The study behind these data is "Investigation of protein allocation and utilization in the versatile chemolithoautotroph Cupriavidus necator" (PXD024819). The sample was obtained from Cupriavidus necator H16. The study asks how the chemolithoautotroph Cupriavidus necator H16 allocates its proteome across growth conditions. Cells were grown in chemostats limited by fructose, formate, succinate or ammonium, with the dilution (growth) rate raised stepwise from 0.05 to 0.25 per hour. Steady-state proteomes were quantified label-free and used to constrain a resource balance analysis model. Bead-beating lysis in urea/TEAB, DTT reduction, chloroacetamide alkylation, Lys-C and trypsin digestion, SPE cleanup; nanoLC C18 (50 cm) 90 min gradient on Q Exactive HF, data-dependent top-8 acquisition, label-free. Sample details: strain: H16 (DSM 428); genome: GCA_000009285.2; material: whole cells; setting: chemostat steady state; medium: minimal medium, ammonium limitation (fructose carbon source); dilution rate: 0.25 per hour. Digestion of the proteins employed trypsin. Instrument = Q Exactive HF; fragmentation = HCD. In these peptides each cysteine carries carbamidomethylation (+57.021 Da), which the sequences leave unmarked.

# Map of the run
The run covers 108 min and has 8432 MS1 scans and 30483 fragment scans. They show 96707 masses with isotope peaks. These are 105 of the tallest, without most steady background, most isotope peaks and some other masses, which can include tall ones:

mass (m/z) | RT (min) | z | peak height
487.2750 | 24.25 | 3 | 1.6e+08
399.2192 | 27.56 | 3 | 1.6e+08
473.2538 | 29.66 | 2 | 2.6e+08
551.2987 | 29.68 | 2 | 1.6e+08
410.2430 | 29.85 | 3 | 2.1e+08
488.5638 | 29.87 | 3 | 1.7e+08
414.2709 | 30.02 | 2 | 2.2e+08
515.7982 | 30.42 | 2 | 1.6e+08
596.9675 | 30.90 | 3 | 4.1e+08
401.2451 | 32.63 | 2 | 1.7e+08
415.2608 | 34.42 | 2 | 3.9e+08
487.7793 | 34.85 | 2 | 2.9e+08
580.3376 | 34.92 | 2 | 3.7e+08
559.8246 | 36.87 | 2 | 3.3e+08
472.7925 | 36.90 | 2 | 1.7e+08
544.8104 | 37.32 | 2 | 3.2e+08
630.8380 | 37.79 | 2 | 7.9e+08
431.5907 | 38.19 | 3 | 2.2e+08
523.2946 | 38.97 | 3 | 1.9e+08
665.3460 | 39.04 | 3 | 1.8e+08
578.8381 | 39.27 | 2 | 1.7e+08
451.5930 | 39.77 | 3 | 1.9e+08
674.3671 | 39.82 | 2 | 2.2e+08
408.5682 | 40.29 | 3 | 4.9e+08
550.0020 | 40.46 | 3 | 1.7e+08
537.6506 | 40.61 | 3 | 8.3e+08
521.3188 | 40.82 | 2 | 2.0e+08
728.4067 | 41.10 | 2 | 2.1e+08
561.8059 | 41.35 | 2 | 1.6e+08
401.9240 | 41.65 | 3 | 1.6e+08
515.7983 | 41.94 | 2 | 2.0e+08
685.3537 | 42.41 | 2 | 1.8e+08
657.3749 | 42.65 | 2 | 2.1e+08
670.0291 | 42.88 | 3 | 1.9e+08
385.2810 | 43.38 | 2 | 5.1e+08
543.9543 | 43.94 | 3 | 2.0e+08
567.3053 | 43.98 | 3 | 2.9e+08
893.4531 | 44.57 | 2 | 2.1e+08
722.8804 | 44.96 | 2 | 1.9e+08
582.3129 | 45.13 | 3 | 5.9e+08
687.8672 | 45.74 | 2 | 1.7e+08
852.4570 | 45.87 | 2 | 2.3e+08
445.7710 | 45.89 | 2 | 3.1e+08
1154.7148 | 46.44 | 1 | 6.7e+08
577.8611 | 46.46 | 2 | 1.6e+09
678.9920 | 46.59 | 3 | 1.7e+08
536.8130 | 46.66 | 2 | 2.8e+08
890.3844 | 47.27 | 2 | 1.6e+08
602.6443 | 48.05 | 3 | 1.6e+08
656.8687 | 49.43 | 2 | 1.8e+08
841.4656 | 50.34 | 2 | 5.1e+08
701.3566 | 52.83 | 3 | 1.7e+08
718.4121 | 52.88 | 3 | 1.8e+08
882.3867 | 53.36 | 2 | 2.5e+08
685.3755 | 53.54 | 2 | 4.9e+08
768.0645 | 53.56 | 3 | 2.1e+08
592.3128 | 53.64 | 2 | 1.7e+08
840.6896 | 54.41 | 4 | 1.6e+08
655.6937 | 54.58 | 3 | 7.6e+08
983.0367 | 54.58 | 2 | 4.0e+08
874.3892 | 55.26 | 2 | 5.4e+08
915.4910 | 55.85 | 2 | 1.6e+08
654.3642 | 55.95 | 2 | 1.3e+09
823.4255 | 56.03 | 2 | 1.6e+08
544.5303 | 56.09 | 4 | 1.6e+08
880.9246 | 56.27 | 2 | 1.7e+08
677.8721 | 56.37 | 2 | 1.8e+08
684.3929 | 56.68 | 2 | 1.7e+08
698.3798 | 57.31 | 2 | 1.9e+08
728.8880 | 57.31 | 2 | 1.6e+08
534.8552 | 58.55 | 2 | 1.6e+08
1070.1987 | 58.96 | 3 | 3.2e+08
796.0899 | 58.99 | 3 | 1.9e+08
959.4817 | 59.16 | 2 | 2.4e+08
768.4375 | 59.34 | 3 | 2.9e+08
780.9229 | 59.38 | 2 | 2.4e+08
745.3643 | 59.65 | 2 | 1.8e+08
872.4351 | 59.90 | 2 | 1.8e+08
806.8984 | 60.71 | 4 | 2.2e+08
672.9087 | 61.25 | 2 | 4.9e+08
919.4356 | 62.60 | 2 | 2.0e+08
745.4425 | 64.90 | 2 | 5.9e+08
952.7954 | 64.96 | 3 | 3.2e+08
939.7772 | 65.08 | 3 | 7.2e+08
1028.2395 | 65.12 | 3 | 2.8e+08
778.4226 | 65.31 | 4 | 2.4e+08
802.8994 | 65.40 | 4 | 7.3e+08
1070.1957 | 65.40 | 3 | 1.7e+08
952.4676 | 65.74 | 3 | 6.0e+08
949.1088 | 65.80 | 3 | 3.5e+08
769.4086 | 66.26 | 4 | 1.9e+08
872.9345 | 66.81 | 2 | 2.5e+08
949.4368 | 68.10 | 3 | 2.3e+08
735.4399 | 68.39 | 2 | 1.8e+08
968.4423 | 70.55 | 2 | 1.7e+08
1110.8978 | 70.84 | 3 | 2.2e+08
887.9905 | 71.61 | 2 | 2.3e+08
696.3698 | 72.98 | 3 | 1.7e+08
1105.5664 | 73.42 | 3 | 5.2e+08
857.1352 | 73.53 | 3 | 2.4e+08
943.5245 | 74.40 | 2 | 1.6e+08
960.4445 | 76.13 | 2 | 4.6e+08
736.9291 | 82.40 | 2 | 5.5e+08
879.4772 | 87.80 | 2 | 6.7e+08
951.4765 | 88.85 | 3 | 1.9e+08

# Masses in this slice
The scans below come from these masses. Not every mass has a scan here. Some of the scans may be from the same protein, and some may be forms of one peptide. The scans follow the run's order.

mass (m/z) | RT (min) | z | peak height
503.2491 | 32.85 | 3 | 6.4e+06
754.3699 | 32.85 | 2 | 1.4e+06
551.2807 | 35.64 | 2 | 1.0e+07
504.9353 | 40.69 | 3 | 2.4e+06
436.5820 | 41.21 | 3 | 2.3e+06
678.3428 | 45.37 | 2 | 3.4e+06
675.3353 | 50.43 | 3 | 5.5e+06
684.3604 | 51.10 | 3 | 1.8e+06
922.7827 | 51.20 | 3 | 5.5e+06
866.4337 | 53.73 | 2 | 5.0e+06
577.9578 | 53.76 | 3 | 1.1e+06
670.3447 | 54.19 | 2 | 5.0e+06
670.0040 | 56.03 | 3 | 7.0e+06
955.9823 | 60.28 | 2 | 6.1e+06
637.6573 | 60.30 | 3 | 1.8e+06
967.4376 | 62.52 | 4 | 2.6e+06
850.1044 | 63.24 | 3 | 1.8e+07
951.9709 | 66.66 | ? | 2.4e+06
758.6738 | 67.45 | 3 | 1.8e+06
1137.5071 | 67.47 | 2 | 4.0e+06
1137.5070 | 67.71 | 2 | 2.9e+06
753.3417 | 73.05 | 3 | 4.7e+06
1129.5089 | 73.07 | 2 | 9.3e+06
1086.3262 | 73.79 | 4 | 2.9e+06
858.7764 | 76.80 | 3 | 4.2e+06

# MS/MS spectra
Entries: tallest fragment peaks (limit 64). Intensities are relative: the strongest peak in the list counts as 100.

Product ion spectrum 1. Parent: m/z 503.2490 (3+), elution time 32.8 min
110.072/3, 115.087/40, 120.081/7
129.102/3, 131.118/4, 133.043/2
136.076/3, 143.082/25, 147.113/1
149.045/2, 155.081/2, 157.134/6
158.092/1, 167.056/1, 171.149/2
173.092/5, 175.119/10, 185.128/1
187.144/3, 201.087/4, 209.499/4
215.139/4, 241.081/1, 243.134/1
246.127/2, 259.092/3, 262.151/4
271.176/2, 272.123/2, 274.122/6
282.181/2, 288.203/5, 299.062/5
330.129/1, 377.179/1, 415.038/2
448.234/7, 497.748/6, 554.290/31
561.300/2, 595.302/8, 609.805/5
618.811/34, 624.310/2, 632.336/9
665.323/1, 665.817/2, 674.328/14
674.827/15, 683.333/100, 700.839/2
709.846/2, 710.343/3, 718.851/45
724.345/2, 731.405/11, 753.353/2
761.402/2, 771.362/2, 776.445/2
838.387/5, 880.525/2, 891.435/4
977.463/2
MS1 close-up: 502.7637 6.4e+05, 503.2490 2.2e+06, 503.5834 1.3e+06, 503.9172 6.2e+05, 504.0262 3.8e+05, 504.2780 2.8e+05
Assignment: AAEEIRNEFCIR, 99%
Interpreted peaks:
y1	175.119
y2	288.203
y3	448.234
y4	595.302
y5	724.345
y6	838.387
y7(2+)	497.748
y8(2+)	554.290
y9(2+)	618.811
y10(2+)	683.333
y11(2+)	718.851
b2	143.082
b3	272.123
y1-NH3	158.092
y2-NH3	271.176
y7-NH3	977.463
y9-H2O(2+)	609.805
y10-H2O(2+)	674.328
y11-H2O(2+)	709.846
y11-NH3(2+)	710.343
a2	115.087
int AE-CO	173.092
int AE	201.087
int EI-CO	215.139
int EE-H2O	241.081
int EI	243.134
int CI-CO	246.127
int EE	259.092
int CI	274.122
int AEE	330.129
imm(F)	120.081
imm(C(cam))	133.043
y10-H2O(2+) isotope	674.827

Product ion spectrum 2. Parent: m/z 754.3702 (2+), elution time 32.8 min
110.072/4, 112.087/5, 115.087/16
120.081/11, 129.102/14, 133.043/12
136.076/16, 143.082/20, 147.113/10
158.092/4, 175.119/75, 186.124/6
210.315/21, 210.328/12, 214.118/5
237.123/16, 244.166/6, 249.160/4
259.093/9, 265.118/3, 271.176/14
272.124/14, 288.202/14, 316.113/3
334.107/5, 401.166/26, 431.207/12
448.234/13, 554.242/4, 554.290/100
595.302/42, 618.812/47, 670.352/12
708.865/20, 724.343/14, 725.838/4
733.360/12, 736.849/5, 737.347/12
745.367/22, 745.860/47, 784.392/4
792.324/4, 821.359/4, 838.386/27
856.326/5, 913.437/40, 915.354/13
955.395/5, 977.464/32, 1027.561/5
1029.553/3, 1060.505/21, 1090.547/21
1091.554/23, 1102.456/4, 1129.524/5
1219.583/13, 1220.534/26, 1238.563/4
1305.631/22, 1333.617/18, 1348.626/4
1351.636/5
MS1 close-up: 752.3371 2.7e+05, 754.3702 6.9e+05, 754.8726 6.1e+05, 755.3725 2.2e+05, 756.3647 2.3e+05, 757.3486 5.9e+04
The same neutral mass as scan 1, in a different charge state and at about the same time. Recurring here: that scan's y1, y2, y3, y4, y5, y6, y8(2+) and y9(2+).
Assignment: AAEEIRNEFCIR, 99%
Interpreted peaks:
y1	175.119
y2	288.202
y3	448.234
y4	595.302
y5	724.343
y6	838.386
y8(2+)	554.290
y9(2+)	618.812
b2	143.082
b3	272.124
b4	401.166
b6	670.352
b7	784.392
b8	913.437
b9	1060.505
b10	1220.534
b11	1333.617
y1-NH3	158.092
y2-NH3	271.176
y3-NH3	431.207
y6-NH3	821.359
y7-NH3	977.464
y8-NH3	1090.547
y9-NH3	1219.583
y10-NH3	1348.626
a2	115.087
a11	1305.631
precursor-H2O(2+)	745.367
precursor-NH3(2+)	745.860
int EE	259.093
imm(R-NH3)	112.087
imm(F)	120.081
imm(C(cam))	133.043
y8-NH3 isotope	1091.554

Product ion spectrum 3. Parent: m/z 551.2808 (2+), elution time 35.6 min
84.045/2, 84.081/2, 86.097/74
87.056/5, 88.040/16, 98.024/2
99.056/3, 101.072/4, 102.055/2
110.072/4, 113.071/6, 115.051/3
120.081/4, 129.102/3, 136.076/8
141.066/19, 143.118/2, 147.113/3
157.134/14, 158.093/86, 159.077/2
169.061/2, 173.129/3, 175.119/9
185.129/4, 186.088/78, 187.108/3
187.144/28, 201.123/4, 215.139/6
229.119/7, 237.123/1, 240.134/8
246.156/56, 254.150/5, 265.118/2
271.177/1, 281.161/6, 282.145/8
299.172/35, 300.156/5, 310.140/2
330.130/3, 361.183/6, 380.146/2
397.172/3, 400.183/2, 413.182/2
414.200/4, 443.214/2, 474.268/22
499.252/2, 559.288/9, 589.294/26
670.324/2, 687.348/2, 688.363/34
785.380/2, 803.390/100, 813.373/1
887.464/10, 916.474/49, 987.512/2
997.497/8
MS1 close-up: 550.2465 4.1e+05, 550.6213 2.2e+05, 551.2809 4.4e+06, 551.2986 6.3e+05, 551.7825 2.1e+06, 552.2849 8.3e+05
Assignment: NAIDVDLDAR, 99%
Interpreted peaks:
y1	175.119
y2	246.156
y3	361.183
y4	474.268
y5	589.294
y6	688.363
y7	803.390
y8	916.474
y9	987.512
b2	186.088
b3	299.172
b4	414.200
y7-H2O	785.380
b2-NH3	169.061
b3-H2O	281.161
b3-NH3	282.145
b4-NH3	397.172
a1	87.056
a2	158.093
a3	271.177
int AI-CO	157.134
int AI	185.129
int ID-CO	201.123
int ID	229.119
int AID	300.156
int DVD	330.130
int IDVD	443.214
imm(L/I)	86.097
imm(D)	88.040

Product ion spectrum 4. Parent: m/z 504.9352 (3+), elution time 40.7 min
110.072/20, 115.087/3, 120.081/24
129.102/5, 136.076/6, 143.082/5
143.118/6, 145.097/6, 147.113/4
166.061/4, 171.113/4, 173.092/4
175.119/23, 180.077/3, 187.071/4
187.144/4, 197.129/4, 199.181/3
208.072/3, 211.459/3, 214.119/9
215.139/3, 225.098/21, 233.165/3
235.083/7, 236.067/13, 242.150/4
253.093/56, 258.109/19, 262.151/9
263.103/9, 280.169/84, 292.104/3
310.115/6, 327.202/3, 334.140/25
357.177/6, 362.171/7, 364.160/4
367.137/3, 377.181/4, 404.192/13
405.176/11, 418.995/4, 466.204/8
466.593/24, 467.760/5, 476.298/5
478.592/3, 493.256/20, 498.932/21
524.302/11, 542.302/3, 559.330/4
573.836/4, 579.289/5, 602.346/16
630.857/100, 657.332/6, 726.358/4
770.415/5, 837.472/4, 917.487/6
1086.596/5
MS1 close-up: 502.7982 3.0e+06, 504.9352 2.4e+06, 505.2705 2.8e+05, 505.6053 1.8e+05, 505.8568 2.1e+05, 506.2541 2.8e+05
Assignment: DHGGVIFIDLRDR, 99%
Interpreted peaks:
y1	175.119
y4	559.330
y4(2+)	280.169
y7(2+)	467.760
y8(2+)	524.302
y9(2+)	573.836
y10(2+)	602.346
y11(2+)	630.857
y12(3+)	466.593
b2	253.093
b3	310.115
b4	367.137
b5	466.204
b6	579.289
b7	726.358
y4-NH3	542.302
y5-NH3	657.332
y6-NH3	770.415
y7-NH3	917.487
b2-H2O	235.083
b3-H2O	292.104
a2	225.098
precursor-H2O(3+)	498.932
int GGV	214.119
int GGVI	327.202
imm(H)	110.072
imm(F)	120.081

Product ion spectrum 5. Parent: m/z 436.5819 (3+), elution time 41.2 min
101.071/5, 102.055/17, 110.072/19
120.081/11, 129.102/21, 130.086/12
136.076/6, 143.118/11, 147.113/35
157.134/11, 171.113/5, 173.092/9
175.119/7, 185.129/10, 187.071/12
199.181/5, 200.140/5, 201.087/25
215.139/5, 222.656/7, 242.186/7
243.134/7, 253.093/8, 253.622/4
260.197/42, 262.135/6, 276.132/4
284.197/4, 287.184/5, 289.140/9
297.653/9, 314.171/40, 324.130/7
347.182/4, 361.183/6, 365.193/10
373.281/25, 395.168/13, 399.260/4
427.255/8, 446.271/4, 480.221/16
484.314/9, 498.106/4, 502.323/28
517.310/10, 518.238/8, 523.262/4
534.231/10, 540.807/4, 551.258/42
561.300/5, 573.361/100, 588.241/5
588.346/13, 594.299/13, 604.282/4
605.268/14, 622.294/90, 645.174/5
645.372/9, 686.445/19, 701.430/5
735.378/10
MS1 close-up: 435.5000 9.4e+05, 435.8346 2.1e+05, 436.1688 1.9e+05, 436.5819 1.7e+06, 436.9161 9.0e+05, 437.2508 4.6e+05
Assignment: NLHDAAIAEILK, 99%
Interpreted peaks:
y1	147.113
y2	260.197
y3	373.281
y4	502.323
y5	573.361
y5(2+)	287.184
y6	686.445
y10(2+)	540.807
b3	365.193
b4	480.221
b5	551.258
b5(2+)	276.132
b6	622.294
b7	735.378
y1-H2O	129.102
y1-NH3	130.086
y2-H2O	242.186
y4-H2O	484.314
y11-H2O(2+)	588.346
b3-H2O	347.182
b5-NH3	534.231
b6-H2O	604.282
b6-NH3	605.268
a2	200.140
a5	523.262
a6	594.299
int AI-CO	157.134
int AE-CO	173.092
int AI	185.129
int DA	187.071
int AE	201.087
int EI-CO	215.139
int EI	243.134
int HD	253.093
int IAE	314.171
int HDA	324.130
int HDAA	395.168
int IAEI	427.255
imm(E)	102.055
imm(H)	110.072

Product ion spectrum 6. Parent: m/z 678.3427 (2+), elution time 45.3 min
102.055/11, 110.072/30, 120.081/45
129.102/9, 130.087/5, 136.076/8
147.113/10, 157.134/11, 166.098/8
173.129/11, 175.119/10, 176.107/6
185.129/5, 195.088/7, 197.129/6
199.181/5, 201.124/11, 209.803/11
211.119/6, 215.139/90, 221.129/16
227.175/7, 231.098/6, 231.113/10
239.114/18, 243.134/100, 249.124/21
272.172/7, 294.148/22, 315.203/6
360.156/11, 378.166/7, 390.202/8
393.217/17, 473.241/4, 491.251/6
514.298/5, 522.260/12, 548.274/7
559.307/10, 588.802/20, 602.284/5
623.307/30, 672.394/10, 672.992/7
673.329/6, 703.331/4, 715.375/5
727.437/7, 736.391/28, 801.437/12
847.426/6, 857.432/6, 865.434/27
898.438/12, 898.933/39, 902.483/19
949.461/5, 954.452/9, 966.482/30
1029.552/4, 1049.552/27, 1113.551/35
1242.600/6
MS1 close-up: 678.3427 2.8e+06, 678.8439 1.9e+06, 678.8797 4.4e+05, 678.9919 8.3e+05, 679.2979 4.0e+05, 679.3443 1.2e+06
Assignment: LEFTELTEVM(ox)K, 99%
Interpreted peaks:
y1	147.113
y2	294.148
y3	393.217
y4	522.260
y5	623.307
y6	736.391
y7	865.434
y8	966.482
y9	1113.551
y10	1242.600
b2	243.134
b3	390.202
b4	491.251
y1-H2O	129.102
y1-NH3	130.087
y5-CH4SO	559.307
y6-CH4SO	672.394
y7-CH4SO	801.437
y7-H2O	847.426
y8-CH4SO	902.483
y8-NH3	949.461
y9-CH4SO	1049.552
y9-H2O(2+)	548.274
b4-H2O	473.241
b5-H2O	602.284
a2	215.139
int FT-CO	221.129
int TE	231.098
int FT-H2O	231.113
int FT	249.124
int EFT-H2O	360.156
int EFT	378.166
imm(E)	102.055
imm(F)	120.081

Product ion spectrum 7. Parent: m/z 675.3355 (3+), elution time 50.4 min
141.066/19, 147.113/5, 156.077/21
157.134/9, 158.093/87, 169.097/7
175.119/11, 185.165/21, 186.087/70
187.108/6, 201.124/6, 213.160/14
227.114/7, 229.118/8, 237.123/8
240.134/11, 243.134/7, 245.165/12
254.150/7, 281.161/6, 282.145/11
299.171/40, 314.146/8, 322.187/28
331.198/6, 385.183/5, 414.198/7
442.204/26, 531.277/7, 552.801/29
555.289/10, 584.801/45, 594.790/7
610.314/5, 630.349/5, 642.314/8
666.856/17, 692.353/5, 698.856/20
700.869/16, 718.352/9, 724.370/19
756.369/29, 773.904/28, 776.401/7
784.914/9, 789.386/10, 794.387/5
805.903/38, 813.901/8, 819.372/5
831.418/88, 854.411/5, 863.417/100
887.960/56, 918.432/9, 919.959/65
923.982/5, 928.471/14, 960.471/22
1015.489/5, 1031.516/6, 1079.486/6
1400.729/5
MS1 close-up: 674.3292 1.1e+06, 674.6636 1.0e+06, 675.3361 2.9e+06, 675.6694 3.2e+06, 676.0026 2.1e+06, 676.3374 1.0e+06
Relative to scan 3, this peptide measures about 922.44 Da heavier. Shared peaks include scan 3's b2, b3, b4 and y1.
Assignment: NAIDVDLDARFPVM(ox)EFR, 99%
Interpreted peaks:
y1	175.119
y2	322.187
y6	794.387
y9(2+)	584.801
y10(2+)	642.314
y11(2+)	698.856
y12(2+)	756.369
y13(2+)	805.903
y14(2+)	863.417
y15(2+)	919.959
b2	186.087
b3	299.171
b4	414.198
y9-CH4SO(2+)	552.801
y10-CH4SO(2+)	610.314
y11-CH4SO(2+)	666.856
y12-CH4SO(2+)	724.370
y13-CH4SO(2+)	773.904
y14-CH4SO(2+)	831.418
y14-H2O(2+)	854.411
y15-CH4SO(2+)	887.960
b3-H2O	281.161
b3-NH3	282.145
a2	158.093
int ID-CO	201.124
int ID	229.118

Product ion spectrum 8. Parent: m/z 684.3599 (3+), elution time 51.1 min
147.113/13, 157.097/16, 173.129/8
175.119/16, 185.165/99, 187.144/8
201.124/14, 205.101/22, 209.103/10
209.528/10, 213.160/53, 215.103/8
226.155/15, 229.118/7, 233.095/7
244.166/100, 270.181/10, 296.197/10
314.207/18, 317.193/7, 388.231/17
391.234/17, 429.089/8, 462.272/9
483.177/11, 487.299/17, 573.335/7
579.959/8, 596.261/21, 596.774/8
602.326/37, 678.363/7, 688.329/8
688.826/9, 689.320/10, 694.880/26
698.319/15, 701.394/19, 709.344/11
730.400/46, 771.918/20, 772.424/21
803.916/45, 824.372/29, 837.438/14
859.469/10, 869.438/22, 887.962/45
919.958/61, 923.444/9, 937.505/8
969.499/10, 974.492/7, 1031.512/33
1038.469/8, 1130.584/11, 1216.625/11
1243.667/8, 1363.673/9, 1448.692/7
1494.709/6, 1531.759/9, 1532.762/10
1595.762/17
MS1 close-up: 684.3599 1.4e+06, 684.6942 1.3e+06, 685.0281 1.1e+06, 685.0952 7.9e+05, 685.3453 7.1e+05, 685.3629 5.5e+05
Assignment: IVTMM(ox)AGADSIRDVIAFPK, 98%
Interpreted peaks:
y1	147.113
y2	244.166
y3	391.234
y4	462.272
y10(2+)	573.335
y13(2+)	694.880
y14(2+)	730.400
y15(2+)	803.916
y16(2+)	869.438
y16(3+)	579.959
y17(2+)	919.958
y18(2+)	969.499
b2	213.160
b3	314.207
y2-H2O	226.155
y7-NH3	772.424
y11-NH3	1243.667
y15-CH4SO(2+)	771.918
y16-CH4SO(2+)	837.438
y17-CH4SO(2+)	887.962
b3-H2O	296.197
a2	185.165
precursor-H2O(3+)	678.363
int VT-CO	173.129
int VT	201.124
int TM-CO	205.101
int DV	215.103
int TM	233.095

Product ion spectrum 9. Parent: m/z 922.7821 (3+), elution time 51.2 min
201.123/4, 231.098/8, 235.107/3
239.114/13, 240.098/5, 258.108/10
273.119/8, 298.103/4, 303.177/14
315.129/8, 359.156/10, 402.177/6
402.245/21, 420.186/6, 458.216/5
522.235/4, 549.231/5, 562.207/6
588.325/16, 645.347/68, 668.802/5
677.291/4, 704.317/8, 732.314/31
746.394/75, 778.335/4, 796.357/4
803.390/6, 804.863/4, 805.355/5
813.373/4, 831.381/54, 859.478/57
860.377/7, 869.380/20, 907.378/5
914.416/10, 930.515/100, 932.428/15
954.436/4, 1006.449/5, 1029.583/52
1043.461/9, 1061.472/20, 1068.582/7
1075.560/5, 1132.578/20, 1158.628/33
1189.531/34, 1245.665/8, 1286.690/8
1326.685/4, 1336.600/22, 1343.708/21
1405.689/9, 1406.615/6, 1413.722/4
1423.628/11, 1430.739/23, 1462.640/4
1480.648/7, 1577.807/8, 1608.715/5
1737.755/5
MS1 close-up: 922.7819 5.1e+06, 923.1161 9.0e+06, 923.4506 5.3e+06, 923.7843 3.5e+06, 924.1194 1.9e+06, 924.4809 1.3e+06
Assignment: THYCGLVTEQFSGQEVALTGWVQR, 99%
Interpreted peaks:
y2	303.177
y3	402.245
y4	588.325
y5	645.347
y6	746.394
y7	859.478
y8	930.515
y9	1029.583
y10	1158.628
y11	1286.690
y12	1343.708
y13	1430.739
y14	1577.807
b2	239.114
b3	402.177
b4	562.207
b6	732.314
b7	831.381
b8	932.428
b9	1061.472
b10	1189.531
b11	1336.600
b11(2+)	668.802
b12	1423.628
b13	1480.648
b14	1608.715
b14(2+)	804.863
b15	1737.755
b15(2+)	869.380
b17(2+)	954.436
y12-NH3	1326.685
y13-NH3	1413.722
b7-H2O	813.373
b8-H2O	914.416
b9-H2O	1043.461
b9-H2O(2+)	522.235
b12-NH3	1406.615
b13-H2O	1462.640
b15-H2O(2+)	860.377
a6	704.317
a7	803.390
int VT	201.123
int TE	231.098
int FS	235.107
int EQ-H2O	240.098
int EQ	258.108
int SGQ	273.119
int GQE	315.129
int TEQ	359.156
int QFSG	420.186

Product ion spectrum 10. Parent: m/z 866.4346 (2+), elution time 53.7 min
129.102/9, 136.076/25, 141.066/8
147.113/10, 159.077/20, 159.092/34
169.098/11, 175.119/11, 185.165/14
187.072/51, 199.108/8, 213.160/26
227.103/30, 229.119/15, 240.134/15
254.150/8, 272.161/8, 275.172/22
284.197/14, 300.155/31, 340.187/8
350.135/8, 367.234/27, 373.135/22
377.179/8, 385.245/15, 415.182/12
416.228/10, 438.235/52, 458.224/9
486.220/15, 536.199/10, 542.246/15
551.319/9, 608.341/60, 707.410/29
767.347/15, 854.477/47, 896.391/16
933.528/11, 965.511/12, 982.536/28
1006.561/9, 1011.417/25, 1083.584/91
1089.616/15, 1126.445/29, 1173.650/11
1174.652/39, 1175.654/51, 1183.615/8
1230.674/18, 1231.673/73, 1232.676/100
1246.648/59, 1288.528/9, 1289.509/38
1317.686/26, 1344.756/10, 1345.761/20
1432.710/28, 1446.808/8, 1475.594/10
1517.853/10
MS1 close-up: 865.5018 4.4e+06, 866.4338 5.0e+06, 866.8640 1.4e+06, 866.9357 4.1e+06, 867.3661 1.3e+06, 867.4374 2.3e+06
Assignment: GEIDAYTQFVGIYGAK, 99%
Interpreted peaks:
y1	147.113
y3	275.172
y4	438.235
y5	551.319
y6	608.341
y7	707.410
y8	854.477
y9	982.536
y10	1083.584
y11	1246.648
y12	1317.686
y13	1432.710
b2	187.072
b3	300.155
b4	415.182
b5	486.220
y1-H2O	129.102
y9-NH3	965.511
a2	159.077
a3	272.161
a5	458.224
int ID	229.119
int DAY	350.135
int TQF	377.179
imm(Y)	136.076

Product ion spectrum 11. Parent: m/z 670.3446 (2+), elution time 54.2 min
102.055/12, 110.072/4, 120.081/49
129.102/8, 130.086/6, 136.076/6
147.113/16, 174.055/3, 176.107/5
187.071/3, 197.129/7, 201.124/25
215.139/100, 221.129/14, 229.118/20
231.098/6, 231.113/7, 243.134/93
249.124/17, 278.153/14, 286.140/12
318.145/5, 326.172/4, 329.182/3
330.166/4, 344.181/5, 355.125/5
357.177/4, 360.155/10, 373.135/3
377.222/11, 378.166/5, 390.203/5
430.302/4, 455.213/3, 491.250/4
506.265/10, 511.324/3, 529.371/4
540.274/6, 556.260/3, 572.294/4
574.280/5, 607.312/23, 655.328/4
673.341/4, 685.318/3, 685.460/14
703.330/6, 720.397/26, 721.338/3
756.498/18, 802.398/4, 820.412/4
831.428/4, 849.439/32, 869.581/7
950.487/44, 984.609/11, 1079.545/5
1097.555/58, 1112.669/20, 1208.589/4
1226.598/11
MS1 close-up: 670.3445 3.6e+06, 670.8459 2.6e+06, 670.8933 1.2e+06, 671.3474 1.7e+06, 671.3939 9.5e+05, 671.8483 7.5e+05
Compared with scan 6, the neutral mass is about 16.00 Da lighter. Shared peaks include scan 6's b2, b3, b4 and y1. Shifted by that mass: that scan's y2 to 278.153, y3 to 377.222, y4 to 506.265, y5 to 607.312, y6 to 720.397.
Assignment: LEFTELTEVMK, 99%
Interpreted peaks:
y1	147.113
y2	278.153
y3	377.222
y4	506.265
y5	607.312
y6	720.397
y7	849.439
y8	950.487
y9	1097.555
y10	1226.598
b2	243.134
b3	390.203
b4	491.250
y1-H2O	129.102
y1-NH3	130.086
y7-H2O	831.428
y9-H2O	1079.545
y9-H2O(2+)	540.274
y10-H2O	1208.589
a2	215.139
int FT-CO	221.129
int TE	231.098
int FT-H2O	231.113
int FT	249.124
int TEL-H2O	326.172
int TEV	330.166
int TEL	344.181
int EFT-H2O	360.155
int EFT	378.166
imm(E)	102.055
imm(F)	120.081
Looks chimeric with: VEGADLAGVVALVK, 2+, precursor 670.89. Ions: b2 229.118, b3 286.140, b4 357.177, y4 430.302, y5 529.371, y7 685.460, y8 756.498, y9 869.581, y10 984.609, y12 1112.669

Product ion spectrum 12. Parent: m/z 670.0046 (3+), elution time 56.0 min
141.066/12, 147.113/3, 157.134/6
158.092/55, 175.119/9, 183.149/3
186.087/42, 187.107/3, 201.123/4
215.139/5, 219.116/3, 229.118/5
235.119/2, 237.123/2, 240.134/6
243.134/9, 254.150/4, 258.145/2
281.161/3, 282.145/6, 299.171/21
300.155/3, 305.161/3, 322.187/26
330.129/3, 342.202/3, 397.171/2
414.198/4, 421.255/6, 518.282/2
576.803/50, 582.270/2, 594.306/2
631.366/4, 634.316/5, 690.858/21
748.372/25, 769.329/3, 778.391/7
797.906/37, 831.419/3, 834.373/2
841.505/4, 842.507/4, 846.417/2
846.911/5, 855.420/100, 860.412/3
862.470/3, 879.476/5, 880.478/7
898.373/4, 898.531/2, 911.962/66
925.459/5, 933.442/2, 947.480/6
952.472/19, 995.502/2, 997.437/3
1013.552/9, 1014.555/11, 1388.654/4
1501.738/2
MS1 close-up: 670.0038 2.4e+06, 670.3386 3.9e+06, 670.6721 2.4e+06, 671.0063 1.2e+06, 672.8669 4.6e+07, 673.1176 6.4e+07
Relative to scan 7, this peptide measures about 15.99 Da lighter. Shared peaks include that scan's b2, b3, b4, y1 and y2. Moved by the same mass, divided by the ion's charge: scan 7's y6 to 778.391, y9(2+) to 576.803, y10(2+) to 634.316, y11(2+) to 690.858, y12(2+) to 748.372.
Assignment: NAIDVDLDARFPVMEFR, 99%
Interpreted peaks:
y1	175.119
y2	322.187
y4	582.270
y6	778.391
y7	925.459
y9(2+)	576.803
y10(2+)	634.316
y11(2+)	690.858
y12(2+)	748.372
y13(2+)	797.906
y14(2+)	855.420
y15(2+)	911.962
y16(2+)	947.480
b2	186.087
b3	299.171
b4	414.198
y2-NH3	305.161
y14-H2O(2+)	846.417
y14-NH3(2+)	846.911
b3-H2O	281.161
b3-NH3	282.145
b4-NH3	397.171
a2	158.092
int ID-CO	201.123
int ID	229.118
int AID	300.155
int DVD	330.129

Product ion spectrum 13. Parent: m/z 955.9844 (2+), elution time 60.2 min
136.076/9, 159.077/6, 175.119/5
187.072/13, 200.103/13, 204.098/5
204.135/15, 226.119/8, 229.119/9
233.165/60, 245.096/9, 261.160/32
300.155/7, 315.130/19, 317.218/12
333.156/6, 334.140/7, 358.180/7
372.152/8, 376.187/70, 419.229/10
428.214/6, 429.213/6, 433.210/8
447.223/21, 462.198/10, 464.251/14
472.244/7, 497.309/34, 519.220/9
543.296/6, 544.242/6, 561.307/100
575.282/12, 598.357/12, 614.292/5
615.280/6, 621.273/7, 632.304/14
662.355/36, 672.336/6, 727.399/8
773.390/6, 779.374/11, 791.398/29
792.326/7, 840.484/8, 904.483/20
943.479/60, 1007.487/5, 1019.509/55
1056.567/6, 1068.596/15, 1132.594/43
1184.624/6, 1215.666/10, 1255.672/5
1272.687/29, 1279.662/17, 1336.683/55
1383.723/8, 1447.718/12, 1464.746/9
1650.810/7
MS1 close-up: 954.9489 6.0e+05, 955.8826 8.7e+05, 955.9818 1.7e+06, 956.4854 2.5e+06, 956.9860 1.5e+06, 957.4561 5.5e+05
Assignment: FLDAQGFIDIETPM(ox)LGK, 99%
Interpreted peaks:
y2	204.135
y3	317.218
y4	464.251
y5	561.307
y6	662.355
y7	791.398
y8	904.483
y9	1019.509
y10	1132.594
y11	1279.662
y12	1336.683
y13	1464.746
y15	1650.810
b2	261.160
b3	376.187
b4	447.223
b5	575.282
b6	632.304
b7	779.374
b9	1007.487
b13	1447.718
y5-CH4SO	497.309
y6-CH4SO	598.357
y7-CH4SO	727.399
y7-H2O	773.390
y8-CH4SO	840.484
y10-CH4SO	1068.596
y11-CH4SO	1215.666
y12-CH4SO	1272.687
b3-H2O	358.180
b4-H2O	429.213
b6-H2O	614.292
b6-NH3	615.280
a2	233.165
a4	419.229
int DA-CO	159.077
int DA	187.072
int AQ	200.103
int LD	229.119
int PM(ox)	245.096
int LDA	300.155
int DAQ	315.130
int QGF	333.156
int DAQG	372.152
int LDAQ	428.214
int GFID	433.210

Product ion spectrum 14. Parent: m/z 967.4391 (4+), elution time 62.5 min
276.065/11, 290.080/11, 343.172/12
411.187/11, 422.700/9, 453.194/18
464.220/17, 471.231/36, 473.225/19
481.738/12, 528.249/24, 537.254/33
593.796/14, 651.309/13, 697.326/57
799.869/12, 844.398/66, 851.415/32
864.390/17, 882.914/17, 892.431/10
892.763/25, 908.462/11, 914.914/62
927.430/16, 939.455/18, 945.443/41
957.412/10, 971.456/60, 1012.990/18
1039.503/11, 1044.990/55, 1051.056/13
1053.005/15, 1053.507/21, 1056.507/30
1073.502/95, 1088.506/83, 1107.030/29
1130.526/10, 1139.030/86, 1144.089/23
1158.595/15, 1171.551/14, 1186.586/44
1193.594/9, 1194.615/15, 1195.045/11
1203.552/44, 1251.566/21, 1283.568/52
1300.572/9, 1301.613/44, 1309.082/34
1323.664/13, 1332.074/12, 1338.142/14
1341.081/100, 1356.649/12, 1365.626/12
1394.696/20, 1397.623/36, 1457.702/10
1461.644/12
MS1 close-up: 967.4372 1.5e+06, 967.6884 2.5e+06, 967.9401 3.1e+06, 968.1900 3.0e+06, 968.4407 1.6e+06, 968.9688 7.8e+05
Assignment: ADRQPEFTQIDCETSFLTEQEIRDLFEDM(ox)MR, 55%; ADRQPEFTQIDCETSFLTEQEIRDLFEDMM(ox)R, 40%
The peaks do not settle the modification site.
Interpreted peaks under the best match:
y3	453.194
y7	957.412
y12(2+)	799.869
y13(2+)	864.390
y14(2+)	914.914
y15(2+)	971.456
y16(2+)	1044.990
y17(2+)	1088.506
y18(2+)	1139.030
y19(2+)	1203.552
y20(2+)	1283.568
y21(2+)	1341.081
y22(2+)	1397.623
b3	343.172
b4	471.231
b6	697.326
b7	844.398
b7(2+)	422.700
b8	945.443
b8(2+)	473.225
b9	1073.502
b9(2+)	537.254
b10	1186.586
b10(2+)	593.796
b11	1301.613
b11(2+)	651.309
b12	1461.644
y14-CH4SO(2+)	882.914
y15-CH4SO(2+)	939.455
y16-CH4SO(2+)	1012.990
y17-CH4SO(2+)	1056.507
y18-CH4SO(2+)	1107.030
y18-NH3(2+)	1130.526
y19-CH4SO(2+)	1171.551
y19-NH3(2+)	1195.045
y20-CH4SO(2+)	1251.566
y21-CH4SO(2+)	1309.082
y21-H2O(2+)	1332.074
y22-CH4SO(2+)	1365.626
b8-H2O	927.430
b8-H2O(2+)	464.220
b9-H2O(2+)	528.249
a10	1158.595
int DC	276.065
int CE	290.080

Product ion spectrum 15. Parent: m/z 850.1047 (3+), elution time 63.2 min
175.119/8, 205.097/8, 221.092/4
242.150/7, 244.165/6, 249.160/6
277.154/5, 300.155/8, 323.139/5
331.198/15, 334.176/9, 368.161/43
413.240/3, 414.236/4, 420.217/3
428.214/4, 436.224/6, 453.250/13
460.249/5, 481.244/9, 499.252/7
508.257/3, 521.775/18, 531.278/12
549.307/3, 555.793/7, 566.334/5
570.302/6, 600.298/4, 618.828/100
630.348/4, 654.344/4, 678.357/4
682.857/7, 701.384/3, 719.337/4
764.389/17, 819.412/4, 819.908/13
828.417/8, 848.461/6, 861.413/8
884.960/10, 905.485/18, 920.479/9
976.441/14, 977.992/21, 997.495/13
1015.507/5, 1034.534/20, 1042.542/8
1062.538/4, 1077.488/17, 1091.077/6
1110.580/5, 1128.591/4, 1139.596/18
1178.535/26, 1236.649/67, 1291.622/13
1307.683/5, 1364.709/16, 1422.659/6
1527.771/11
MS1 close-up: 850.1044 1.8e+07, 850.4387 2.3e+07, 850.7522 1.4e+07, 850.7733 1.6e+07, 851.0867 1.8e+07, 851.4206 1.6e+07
Assignment: FGYLLDALQYGAPPHGGLAFGLDR, 99%
Interpreted peaks:
y1	175.119
y4	460.249
y6	678.357
y8	848.461
y9	905.485
y9(2+)	453.250
y10	1042.542
y10(2+)	521.775
y11	1139.596
y11(2+)	570.302
y12	1236.649
y12(2+)	618.828
y13	1307.683
y13(2+)	654.344
y14	1364.709
y14(2+)	682.857
y15	1527.771
y15(2+)	764.389
y16(2+)	828.417
y17(2+)	884.960
y18(2+)	920.479
y19(2+)	977.992
y20(2+)	1034.534
y21(2+)	1091.077
b2	205.097
b3	368.161
b4	481.244
y16-H2O(2+)	819.412
y16-NH3(2+)	819.908
int GY	221.092
int LQ	242.150
int YL-CO	249.160
int YL	277.154
int LDA	300.155
int GYL	334.176
int LLDA	413.240
int DALQ	428.214

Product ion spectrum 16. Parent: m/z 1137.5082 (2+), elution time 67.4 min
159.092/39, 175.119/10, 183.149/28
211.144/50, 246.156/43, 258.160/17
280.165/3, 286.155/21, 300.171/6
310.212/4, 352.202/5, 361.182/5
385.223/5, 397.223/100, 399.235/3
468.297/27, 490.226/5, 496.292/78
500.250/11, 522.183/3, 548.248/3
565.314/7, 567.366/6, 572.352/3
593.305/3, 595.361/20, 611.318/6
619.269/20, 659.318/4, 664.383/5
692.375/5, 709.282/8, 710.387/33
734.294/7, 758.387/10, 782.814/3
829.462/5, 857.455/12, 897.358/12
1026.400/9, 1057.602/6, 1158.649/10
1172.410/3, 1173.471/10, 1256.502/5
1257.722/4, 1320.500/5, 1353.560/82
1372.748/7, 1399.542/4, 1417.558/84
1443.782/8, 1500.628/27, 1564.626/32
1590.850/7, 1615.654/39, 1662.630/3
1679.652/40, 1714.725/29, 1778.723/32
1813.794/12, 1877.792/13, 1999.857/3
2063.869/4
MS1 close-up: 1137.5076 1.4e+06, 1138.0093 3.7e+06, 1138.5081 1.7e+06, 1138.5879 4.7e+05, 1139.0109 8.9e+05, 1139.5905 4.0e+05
Assignment: PLWVVDFPM(ox)FEYDEEDAR, 99%
Interpreted peaks:
y1	175.119
y2	246.156
y3	361.182
y4	490.226
y5	619.269
y6	734.294
y7	897.358
y8	1026.400
y9	1173.471
y10	1320.500
y11	1417.558
y11(2+)	709.282
y12	1564.626
y12(2+)	782.814
y13	1679.652
y14	1778.723
y15	1877.792
y16	2063.869
b2	211.144
b3	397.223
b4	496.292
b5	595.361
b6	710.387
b7	857.455
y10-CH4SO	1256.502
y11-CH4SO	1353.560
y11-H2O	1399.542
y12-CH4SO	1500.628
y13-CH4SO	1615.654
y13-NH3	1662.630
y14-CH4SO	1714.725
y15-CH4SO	1813.794
b6-H2O	692.375
a2	183.149
a4	468.297
a5	567.366
a7	829.462
int WV-CO	258.160
int WV	286.155
int LW	300.171
int WVV	385.223
int WVVD	500.250
imm(W)	159.092

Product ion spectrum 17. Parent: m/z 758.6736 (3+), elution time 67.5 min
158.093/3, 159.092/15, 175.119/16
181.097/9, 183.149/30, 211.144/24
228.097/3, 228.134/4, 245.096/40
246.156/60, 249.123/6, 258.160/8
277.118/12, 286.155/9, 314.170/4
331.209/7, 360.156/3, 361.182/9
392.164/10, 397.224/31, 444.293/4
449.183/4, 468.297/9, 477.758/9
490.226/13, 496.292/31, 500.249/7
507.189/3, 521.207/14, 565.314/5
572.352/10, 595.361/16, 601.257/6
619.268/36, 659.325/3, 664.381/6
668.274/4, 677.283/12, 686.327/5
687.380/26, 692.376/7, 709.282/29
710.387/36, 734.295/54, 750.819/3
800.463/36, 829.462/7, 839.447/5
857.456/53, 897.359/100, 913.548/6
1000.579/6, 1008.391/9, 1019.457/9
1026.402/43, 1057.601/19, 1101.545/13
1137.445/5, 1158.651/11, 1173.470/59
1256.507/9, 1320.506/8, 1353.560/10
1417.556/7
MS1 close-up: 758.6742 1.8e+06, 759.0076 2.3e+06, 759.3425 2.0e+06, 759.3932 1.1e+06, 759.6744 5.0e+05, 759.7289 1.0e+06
The same neutral mass as scan 16, in a different charge state and at about the same time. The peaks in common include that scan's y5, y6, y7, y8, y9, y10, y11 and y11(2+).
Assignment: PLWVVDFPM(ox)FEYDEEDAR, 99%
Interpreted peaks:
y1	175.119
y2	246.156
y3	361.182
y3(2+)	181.097
y4	490.226
y5	619.268
y6	734.295
y7	897.359
y7(2+)	449.183
y8	1026.402
y9	1173.470
y10	1320.506
y11	1417.556
y11(2+)	709.282
b2	211.144
b3	397.224
b4	496.292
b5	595.361
b6	710.387
b7	857.456
b9	1101.545
y1-NH3	158.093
y5-H2O	601.257
y8-H2O	1008.391
y10-CH4SO	1256.507
y11-CH4SO	1353.560
y11-CH4SO(2+)	677.283
b6-H2O	692.376
b7-H2O	839.447
a2	183.149
a4	468.297
a7	829.462
int PM(ox)	245.096
int FE-CO	249.123
int WV-CO	258.160
int FE	277.118
int WV	286.155
int VVD	314.170
int DFP	360.156
int FPM(ox)	392.164
int WVVD	500.249
int DFPM(ox)	507.189
int PM(ox)FE	521.207
imm(W)	159.092

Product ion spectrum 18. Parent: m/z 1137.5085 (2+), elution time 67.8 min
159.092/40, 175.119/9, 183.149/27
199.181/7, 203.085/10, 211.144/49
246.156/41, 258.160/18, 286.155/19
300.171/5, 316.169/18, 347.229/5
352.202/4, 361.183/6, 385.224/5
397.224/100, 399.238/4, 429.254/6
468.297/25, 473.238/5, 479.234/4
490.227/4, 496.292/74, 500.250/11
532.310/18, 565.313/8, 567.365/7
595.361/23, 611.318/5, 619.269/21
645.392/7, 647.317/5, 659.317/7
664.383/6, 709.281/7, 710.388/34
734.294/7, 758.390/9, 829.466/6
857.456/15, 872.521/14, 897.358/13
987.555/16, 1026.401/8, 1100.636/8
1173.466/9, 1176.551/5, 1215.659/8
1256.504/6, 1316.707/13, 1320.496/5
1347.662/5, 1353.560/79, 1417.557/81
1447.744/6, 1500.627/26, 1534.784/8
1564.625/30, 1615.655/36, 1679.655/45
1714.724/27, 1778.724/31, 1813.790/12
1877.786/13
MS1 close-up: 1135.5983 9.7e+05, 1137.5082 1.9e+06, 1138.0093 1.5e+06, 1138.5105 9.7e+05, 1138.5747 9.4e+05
The same precursor as scan 16 and at about the same time. Recurring here: scan 16's y9, y10, y11, y11(2+), y12, y13, y14 and y15.
Assignment: PLWVVDFPM(ox)FEYDEEDAR, 99%
Interpreted peaks:
y1	175.119
y2	246.156
y3	361.183
y4	490.227
y5	619.269
y6	734.294
y7	897.358
y8	1026.401
y9	1173.466
y10	1320.496
y11	1417.557
y11(2+)	709.281
y12	1564.625
y13	1679.655
y14	1778.724
y15	1877.786
b2	211.144
b3	397.224
b4	496.292
b5	595.361
b6	710.388
b7	857.456
y10-CH4SO	1256.504
y11-CH4SO	1353.560
y12-CH4SO	1500.627
y13-CH4SO	1615.655
y14-CH4SO	1714.724
y15-CH4SO	1813.790
a2	183.149
a4	468.297
a5	567.365
a7	829.466
int WV-CO	258.160
int WV	286.155
int LW	300.171
int WVV	385.224
int LWV	399.238
int WVVD	500.250
imm(W)	159.092

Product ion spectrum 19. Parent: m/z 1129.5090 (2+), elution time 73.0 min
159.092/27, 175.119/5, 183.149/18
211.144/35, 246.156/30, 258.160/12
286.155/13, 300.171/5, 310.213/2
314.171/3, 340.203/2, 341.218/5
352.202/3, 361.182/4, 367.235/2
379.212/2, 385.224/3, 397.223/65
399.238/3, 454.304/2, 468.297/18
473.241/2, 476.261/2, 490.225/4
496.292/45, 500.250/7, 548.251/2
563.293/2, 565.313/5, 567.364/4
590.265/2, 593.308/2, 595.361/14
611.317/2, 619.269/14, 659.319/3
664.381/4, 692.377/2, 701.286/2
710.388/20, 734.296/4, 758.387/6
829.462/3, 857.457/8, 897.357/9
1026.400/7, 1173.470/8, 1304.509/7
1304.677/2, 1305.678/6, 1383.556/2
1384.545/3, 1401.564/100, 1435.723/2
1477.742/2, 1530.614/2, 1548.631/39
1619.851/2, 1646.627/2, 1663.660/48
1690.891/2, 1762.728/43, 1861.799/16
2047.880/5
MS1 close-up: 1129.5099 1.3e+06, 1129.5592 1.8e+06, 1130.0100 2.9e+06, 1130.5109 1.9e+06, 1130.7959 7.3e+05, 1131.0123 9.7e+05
Relative to scan 17, this peptide measures about 16.00 Da lighter. Recurring here: that scan's y2, y3, y4, y5, y6, y7, y8 and y9. Shifted by that mass, divided by the ion's charge: scan 17's y10 to 1304.509, y11 to 1401.564, y11(2+) to 701.286.
Assignment: PLWVVDFPMFEYDEEDAR, 99%
Interpreted peaks:
y1	175.119
y2	246.156
y3	361.182
y4	490.225
y5	619.269
y6	734.296
y7	897.357
y8	1026.400
y9	1173.470
y10	1304.509
y11	1401.564
y11(2+)	701.286
y12	1548.631
y13	1663.660
y14	1762.728
y15	1861.799
y16	2047.880
b2	211.144
b3	397.223
b4	496.292
b5	595.361
b6	710.388
b7	857.457
y11-H2O	1383.556
y11-NH3	1384.545
y12-H2O	1530.614
y13-NH3	1646.627
b3-H2O	379.212
b6-H2O	692.377
a2	183.149
a4	468.297
a5	567.364
a7	829.462
int WV-CO	258.160
int WV	286.155
int LW	300.171
int VVD	314.171
int WVV	385.224
int LWV	399.238
int WVVD	500.250
imm(W)	159.092

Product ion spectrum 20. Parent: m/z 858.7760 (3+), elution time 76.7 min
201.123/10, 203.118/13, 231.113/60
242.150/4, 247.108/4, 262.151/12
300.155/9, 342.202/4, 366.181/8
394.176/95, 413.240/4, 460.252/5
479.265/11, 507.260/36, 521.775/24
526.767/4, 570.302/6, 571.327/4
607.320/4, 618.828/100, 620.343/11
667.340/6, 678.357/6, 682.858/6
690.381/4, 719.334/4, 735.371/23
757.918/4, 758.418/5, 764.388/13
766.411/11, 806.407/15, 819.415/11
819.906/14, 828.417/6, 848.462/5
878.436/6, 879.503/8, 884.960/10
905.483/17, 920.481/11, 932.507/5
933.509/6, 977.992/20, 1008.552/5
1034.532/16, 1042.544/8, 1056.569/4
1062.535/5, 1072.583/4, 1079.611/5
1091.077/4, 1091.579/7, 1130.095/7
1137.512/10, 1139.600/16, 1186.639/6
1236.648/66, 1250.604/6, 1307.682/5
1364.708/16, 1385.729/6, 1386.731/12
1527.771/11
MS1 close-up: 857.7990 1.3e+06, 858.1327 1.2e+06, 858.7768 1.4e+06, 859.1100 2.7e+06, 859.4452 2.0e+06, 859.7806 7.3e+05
Against scan 15, this peptide measures about 26.01 Da heavier. The peaks in common include scan 15's y15, y15(2+), y16(2+), y17(2+), y18(2+), y19(2+), y20(2+) and y21(2+). Shifted by that mass: that scan's b2 to 231.113, b3 to 394.176, b4 to 507.260.
Assignment: (+26)-FGYLLDALQYGAPPHGGLAFGLDR, 90%
Interpreted peaks:
y4	460.252
y5	607.320
y6	678.357
y8	848.462
y9	905.483
y10	1042.544
y10(2+)	521.775
y11	1139.600
y11(2+)	570.302
y12	1236.648
y12(2+)	618.828
y13	1307.682
y14	1364.708
y14(2+)	682.858
y15	1527.771
y15(2+)	764.388
y16(2+)	828.417
y17(2+)	884.960
y18(2+)	920.481
y19(2+)	977.992
y20(2+)	1034.532
y21(2+)	1091.077
b2	231.113
b3	394.176
b4	507.260
b5	620.343
b6	735.371
b7	806.407
y16-H2O(2+)	819.415
y16-NH3(2+)	819.906
b11-NH3	1250.604
a2	203.118
a3	366.181
a4	479.265
int LQ	242.150
int LDA	300.155
int LLD	342.202
int LLDA	413.240
y21(2+) isotope	1091.579

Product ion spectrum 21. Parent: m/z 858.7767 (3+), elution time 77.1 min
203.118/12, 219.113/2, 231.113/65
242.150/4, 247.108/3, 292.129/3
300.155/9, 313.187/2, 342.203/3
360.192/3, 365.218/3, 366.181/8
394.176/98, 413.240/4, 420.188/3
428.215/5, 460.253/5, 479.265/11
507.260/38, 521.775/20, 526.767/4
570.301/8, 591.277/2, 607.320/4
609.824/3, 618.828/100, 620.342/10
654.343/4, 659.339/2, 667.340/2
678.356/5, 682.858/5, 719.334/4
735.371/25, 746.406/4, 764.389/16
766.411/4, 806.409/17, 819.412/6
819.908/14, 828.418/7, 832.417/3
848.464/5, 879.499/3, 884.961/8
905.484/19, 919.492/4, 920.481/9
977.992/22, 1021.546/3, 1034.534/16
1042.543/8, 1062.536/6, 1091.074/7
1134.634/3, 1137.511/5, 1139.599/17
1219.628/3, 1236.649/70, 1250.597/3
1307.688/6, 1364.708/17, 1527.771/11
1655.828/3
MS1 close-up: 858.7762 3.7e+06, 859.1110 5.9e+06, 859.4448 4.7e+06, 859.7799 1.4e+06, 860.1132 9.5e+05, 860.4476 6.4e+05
The same precursor as scan 20 and at about the same time. Recurring here: that scan's y15, y15(2+), y16(2+), y17(2+), y18(2+), y19(2+), y20(2+) and y21(2+).
Assignment: (+26)-FGYLLDALQYGAPPHGGLAFGLDR, 90%
Interpreted peaks:
y4	460.253
y5	607.320
y6	678.356
y8	848.464
y9	905.484
y10	1042.543
y10(2+)	521.775
y11	1139.599
y11(2+)	570.301
y12	1236.649
y12(2+)	618.828
y13	1307.688
y13(2+)	654.343
y14	1364.708
y14(2+)	682.858
y15	1527.771
y15(2+)	764.389
y16	1655.828
y16(2+)	828.418
y17(2+)	884.961
y18(2+)	920.481
y19(2+)	977.992
y20(2+)	1034.534
y21(2+)	1091.074
b2	231.113
b3	394.176
b4	507.260
b5	620.342
b6	735.371
b7	806.409
b8	919.492
y12-NH3	1219.628
y12-H2O(2+)	609.824
y16-H2O(2+)	819.412
y16-NH3(2+)	819.908
a2	203.118
a3	366.181
a4	479.265
int AF	219.113
int LQ	242.150
int QY	292.129
int LDA	300.155
int ALQ	313.187
int LLD	342.203
int LLDA	413.240
int QYGA	420.188
int DALQ	428.215

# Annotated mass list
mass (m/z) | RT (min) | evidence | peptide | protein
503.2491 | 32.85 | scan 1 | AAEEIRNEFCIR | aspS
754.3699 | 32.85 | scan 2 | AAEEIRNEFCIR | aspS
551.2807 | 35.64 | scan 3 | NAIDVDLDAR | aspS
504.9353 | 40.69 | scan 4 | DHGGVIFIDLRDR | aspS
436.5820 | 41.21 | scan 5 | NLHDAAIAEILK | aspS
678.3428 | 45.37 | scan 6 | LEFTELTEVM(ox)K | aspS
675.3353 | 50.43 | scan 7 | NAIDVDLDARFPVM(ox)EFR | aspS
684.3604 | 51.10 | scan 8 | IVTMM(ox)AGADSIRDVIAFPK | aspS
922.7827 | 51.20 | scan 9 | THYCGLVTEQFSGQEVALTGWVQR | aspS
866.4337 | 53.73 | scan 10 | GEIDAYTQFVGIYGAK | aspS
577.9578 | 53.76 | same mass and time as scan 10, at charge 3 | GEIDAYTQFVGIYGAK | aspS
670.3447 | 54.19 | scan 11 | LEFTELTEVMK | aspS
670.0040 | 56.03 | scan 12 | NAIDVDLDARFPVMEFR | aspS
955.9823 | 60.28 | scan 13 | FLDAQGFIDIETPM(ox)LGK | aspS
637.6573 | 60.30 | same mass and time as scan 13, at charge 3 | FLDAQGFIDIETPM(ox)LGK | aspS
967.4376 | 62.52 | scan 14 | ADRQPEFTQIDCETSFLTEQEIRDLFEDM(ox)MR (site uncertain) | aspS
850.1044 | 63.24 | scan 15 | FGYLLDALQYGAPPHGGLAFGLDR | aspS
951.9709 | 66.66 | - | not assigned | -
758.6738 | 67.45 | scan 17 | PLWVVDFPM(ox)FEYDEEDAR | aspS
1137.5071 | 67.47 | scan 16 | PLWVVDFPM(ox)FEYDEEDAR | aspS
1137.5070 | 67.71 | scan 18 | PLWVVDFPM(ox)FEYDEEDAR | aspS
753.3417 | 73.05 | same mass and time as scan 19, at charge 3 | PLWVVDFPMFEYDEEDAR | aspS
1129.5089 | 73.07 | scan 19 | PLWVVDFPMFEYDEEDAR | aspS
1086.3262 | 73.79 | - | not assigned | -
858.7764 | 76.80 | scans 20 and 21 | (+26)-FGYLLDALQYGAPPHGGLAFGLDR | aspS

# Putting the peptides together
- Scans 1, 2, 3, 4, 5, 6, 7, 8, 9, 10, 11, 12, 13, 14, 15, 16, 17, 18, 19, 20 and 21: 13 peptides of Aspartate--tRNA(Asp/Asn) ligase (aspS, Q0KEG8). These scans cover residues 6-29, 32-44, 62-73, 155-171, 227-257, 262-278, 295-305, 337-352, 376-387, 436-453 and 524-566 of its 602 residues.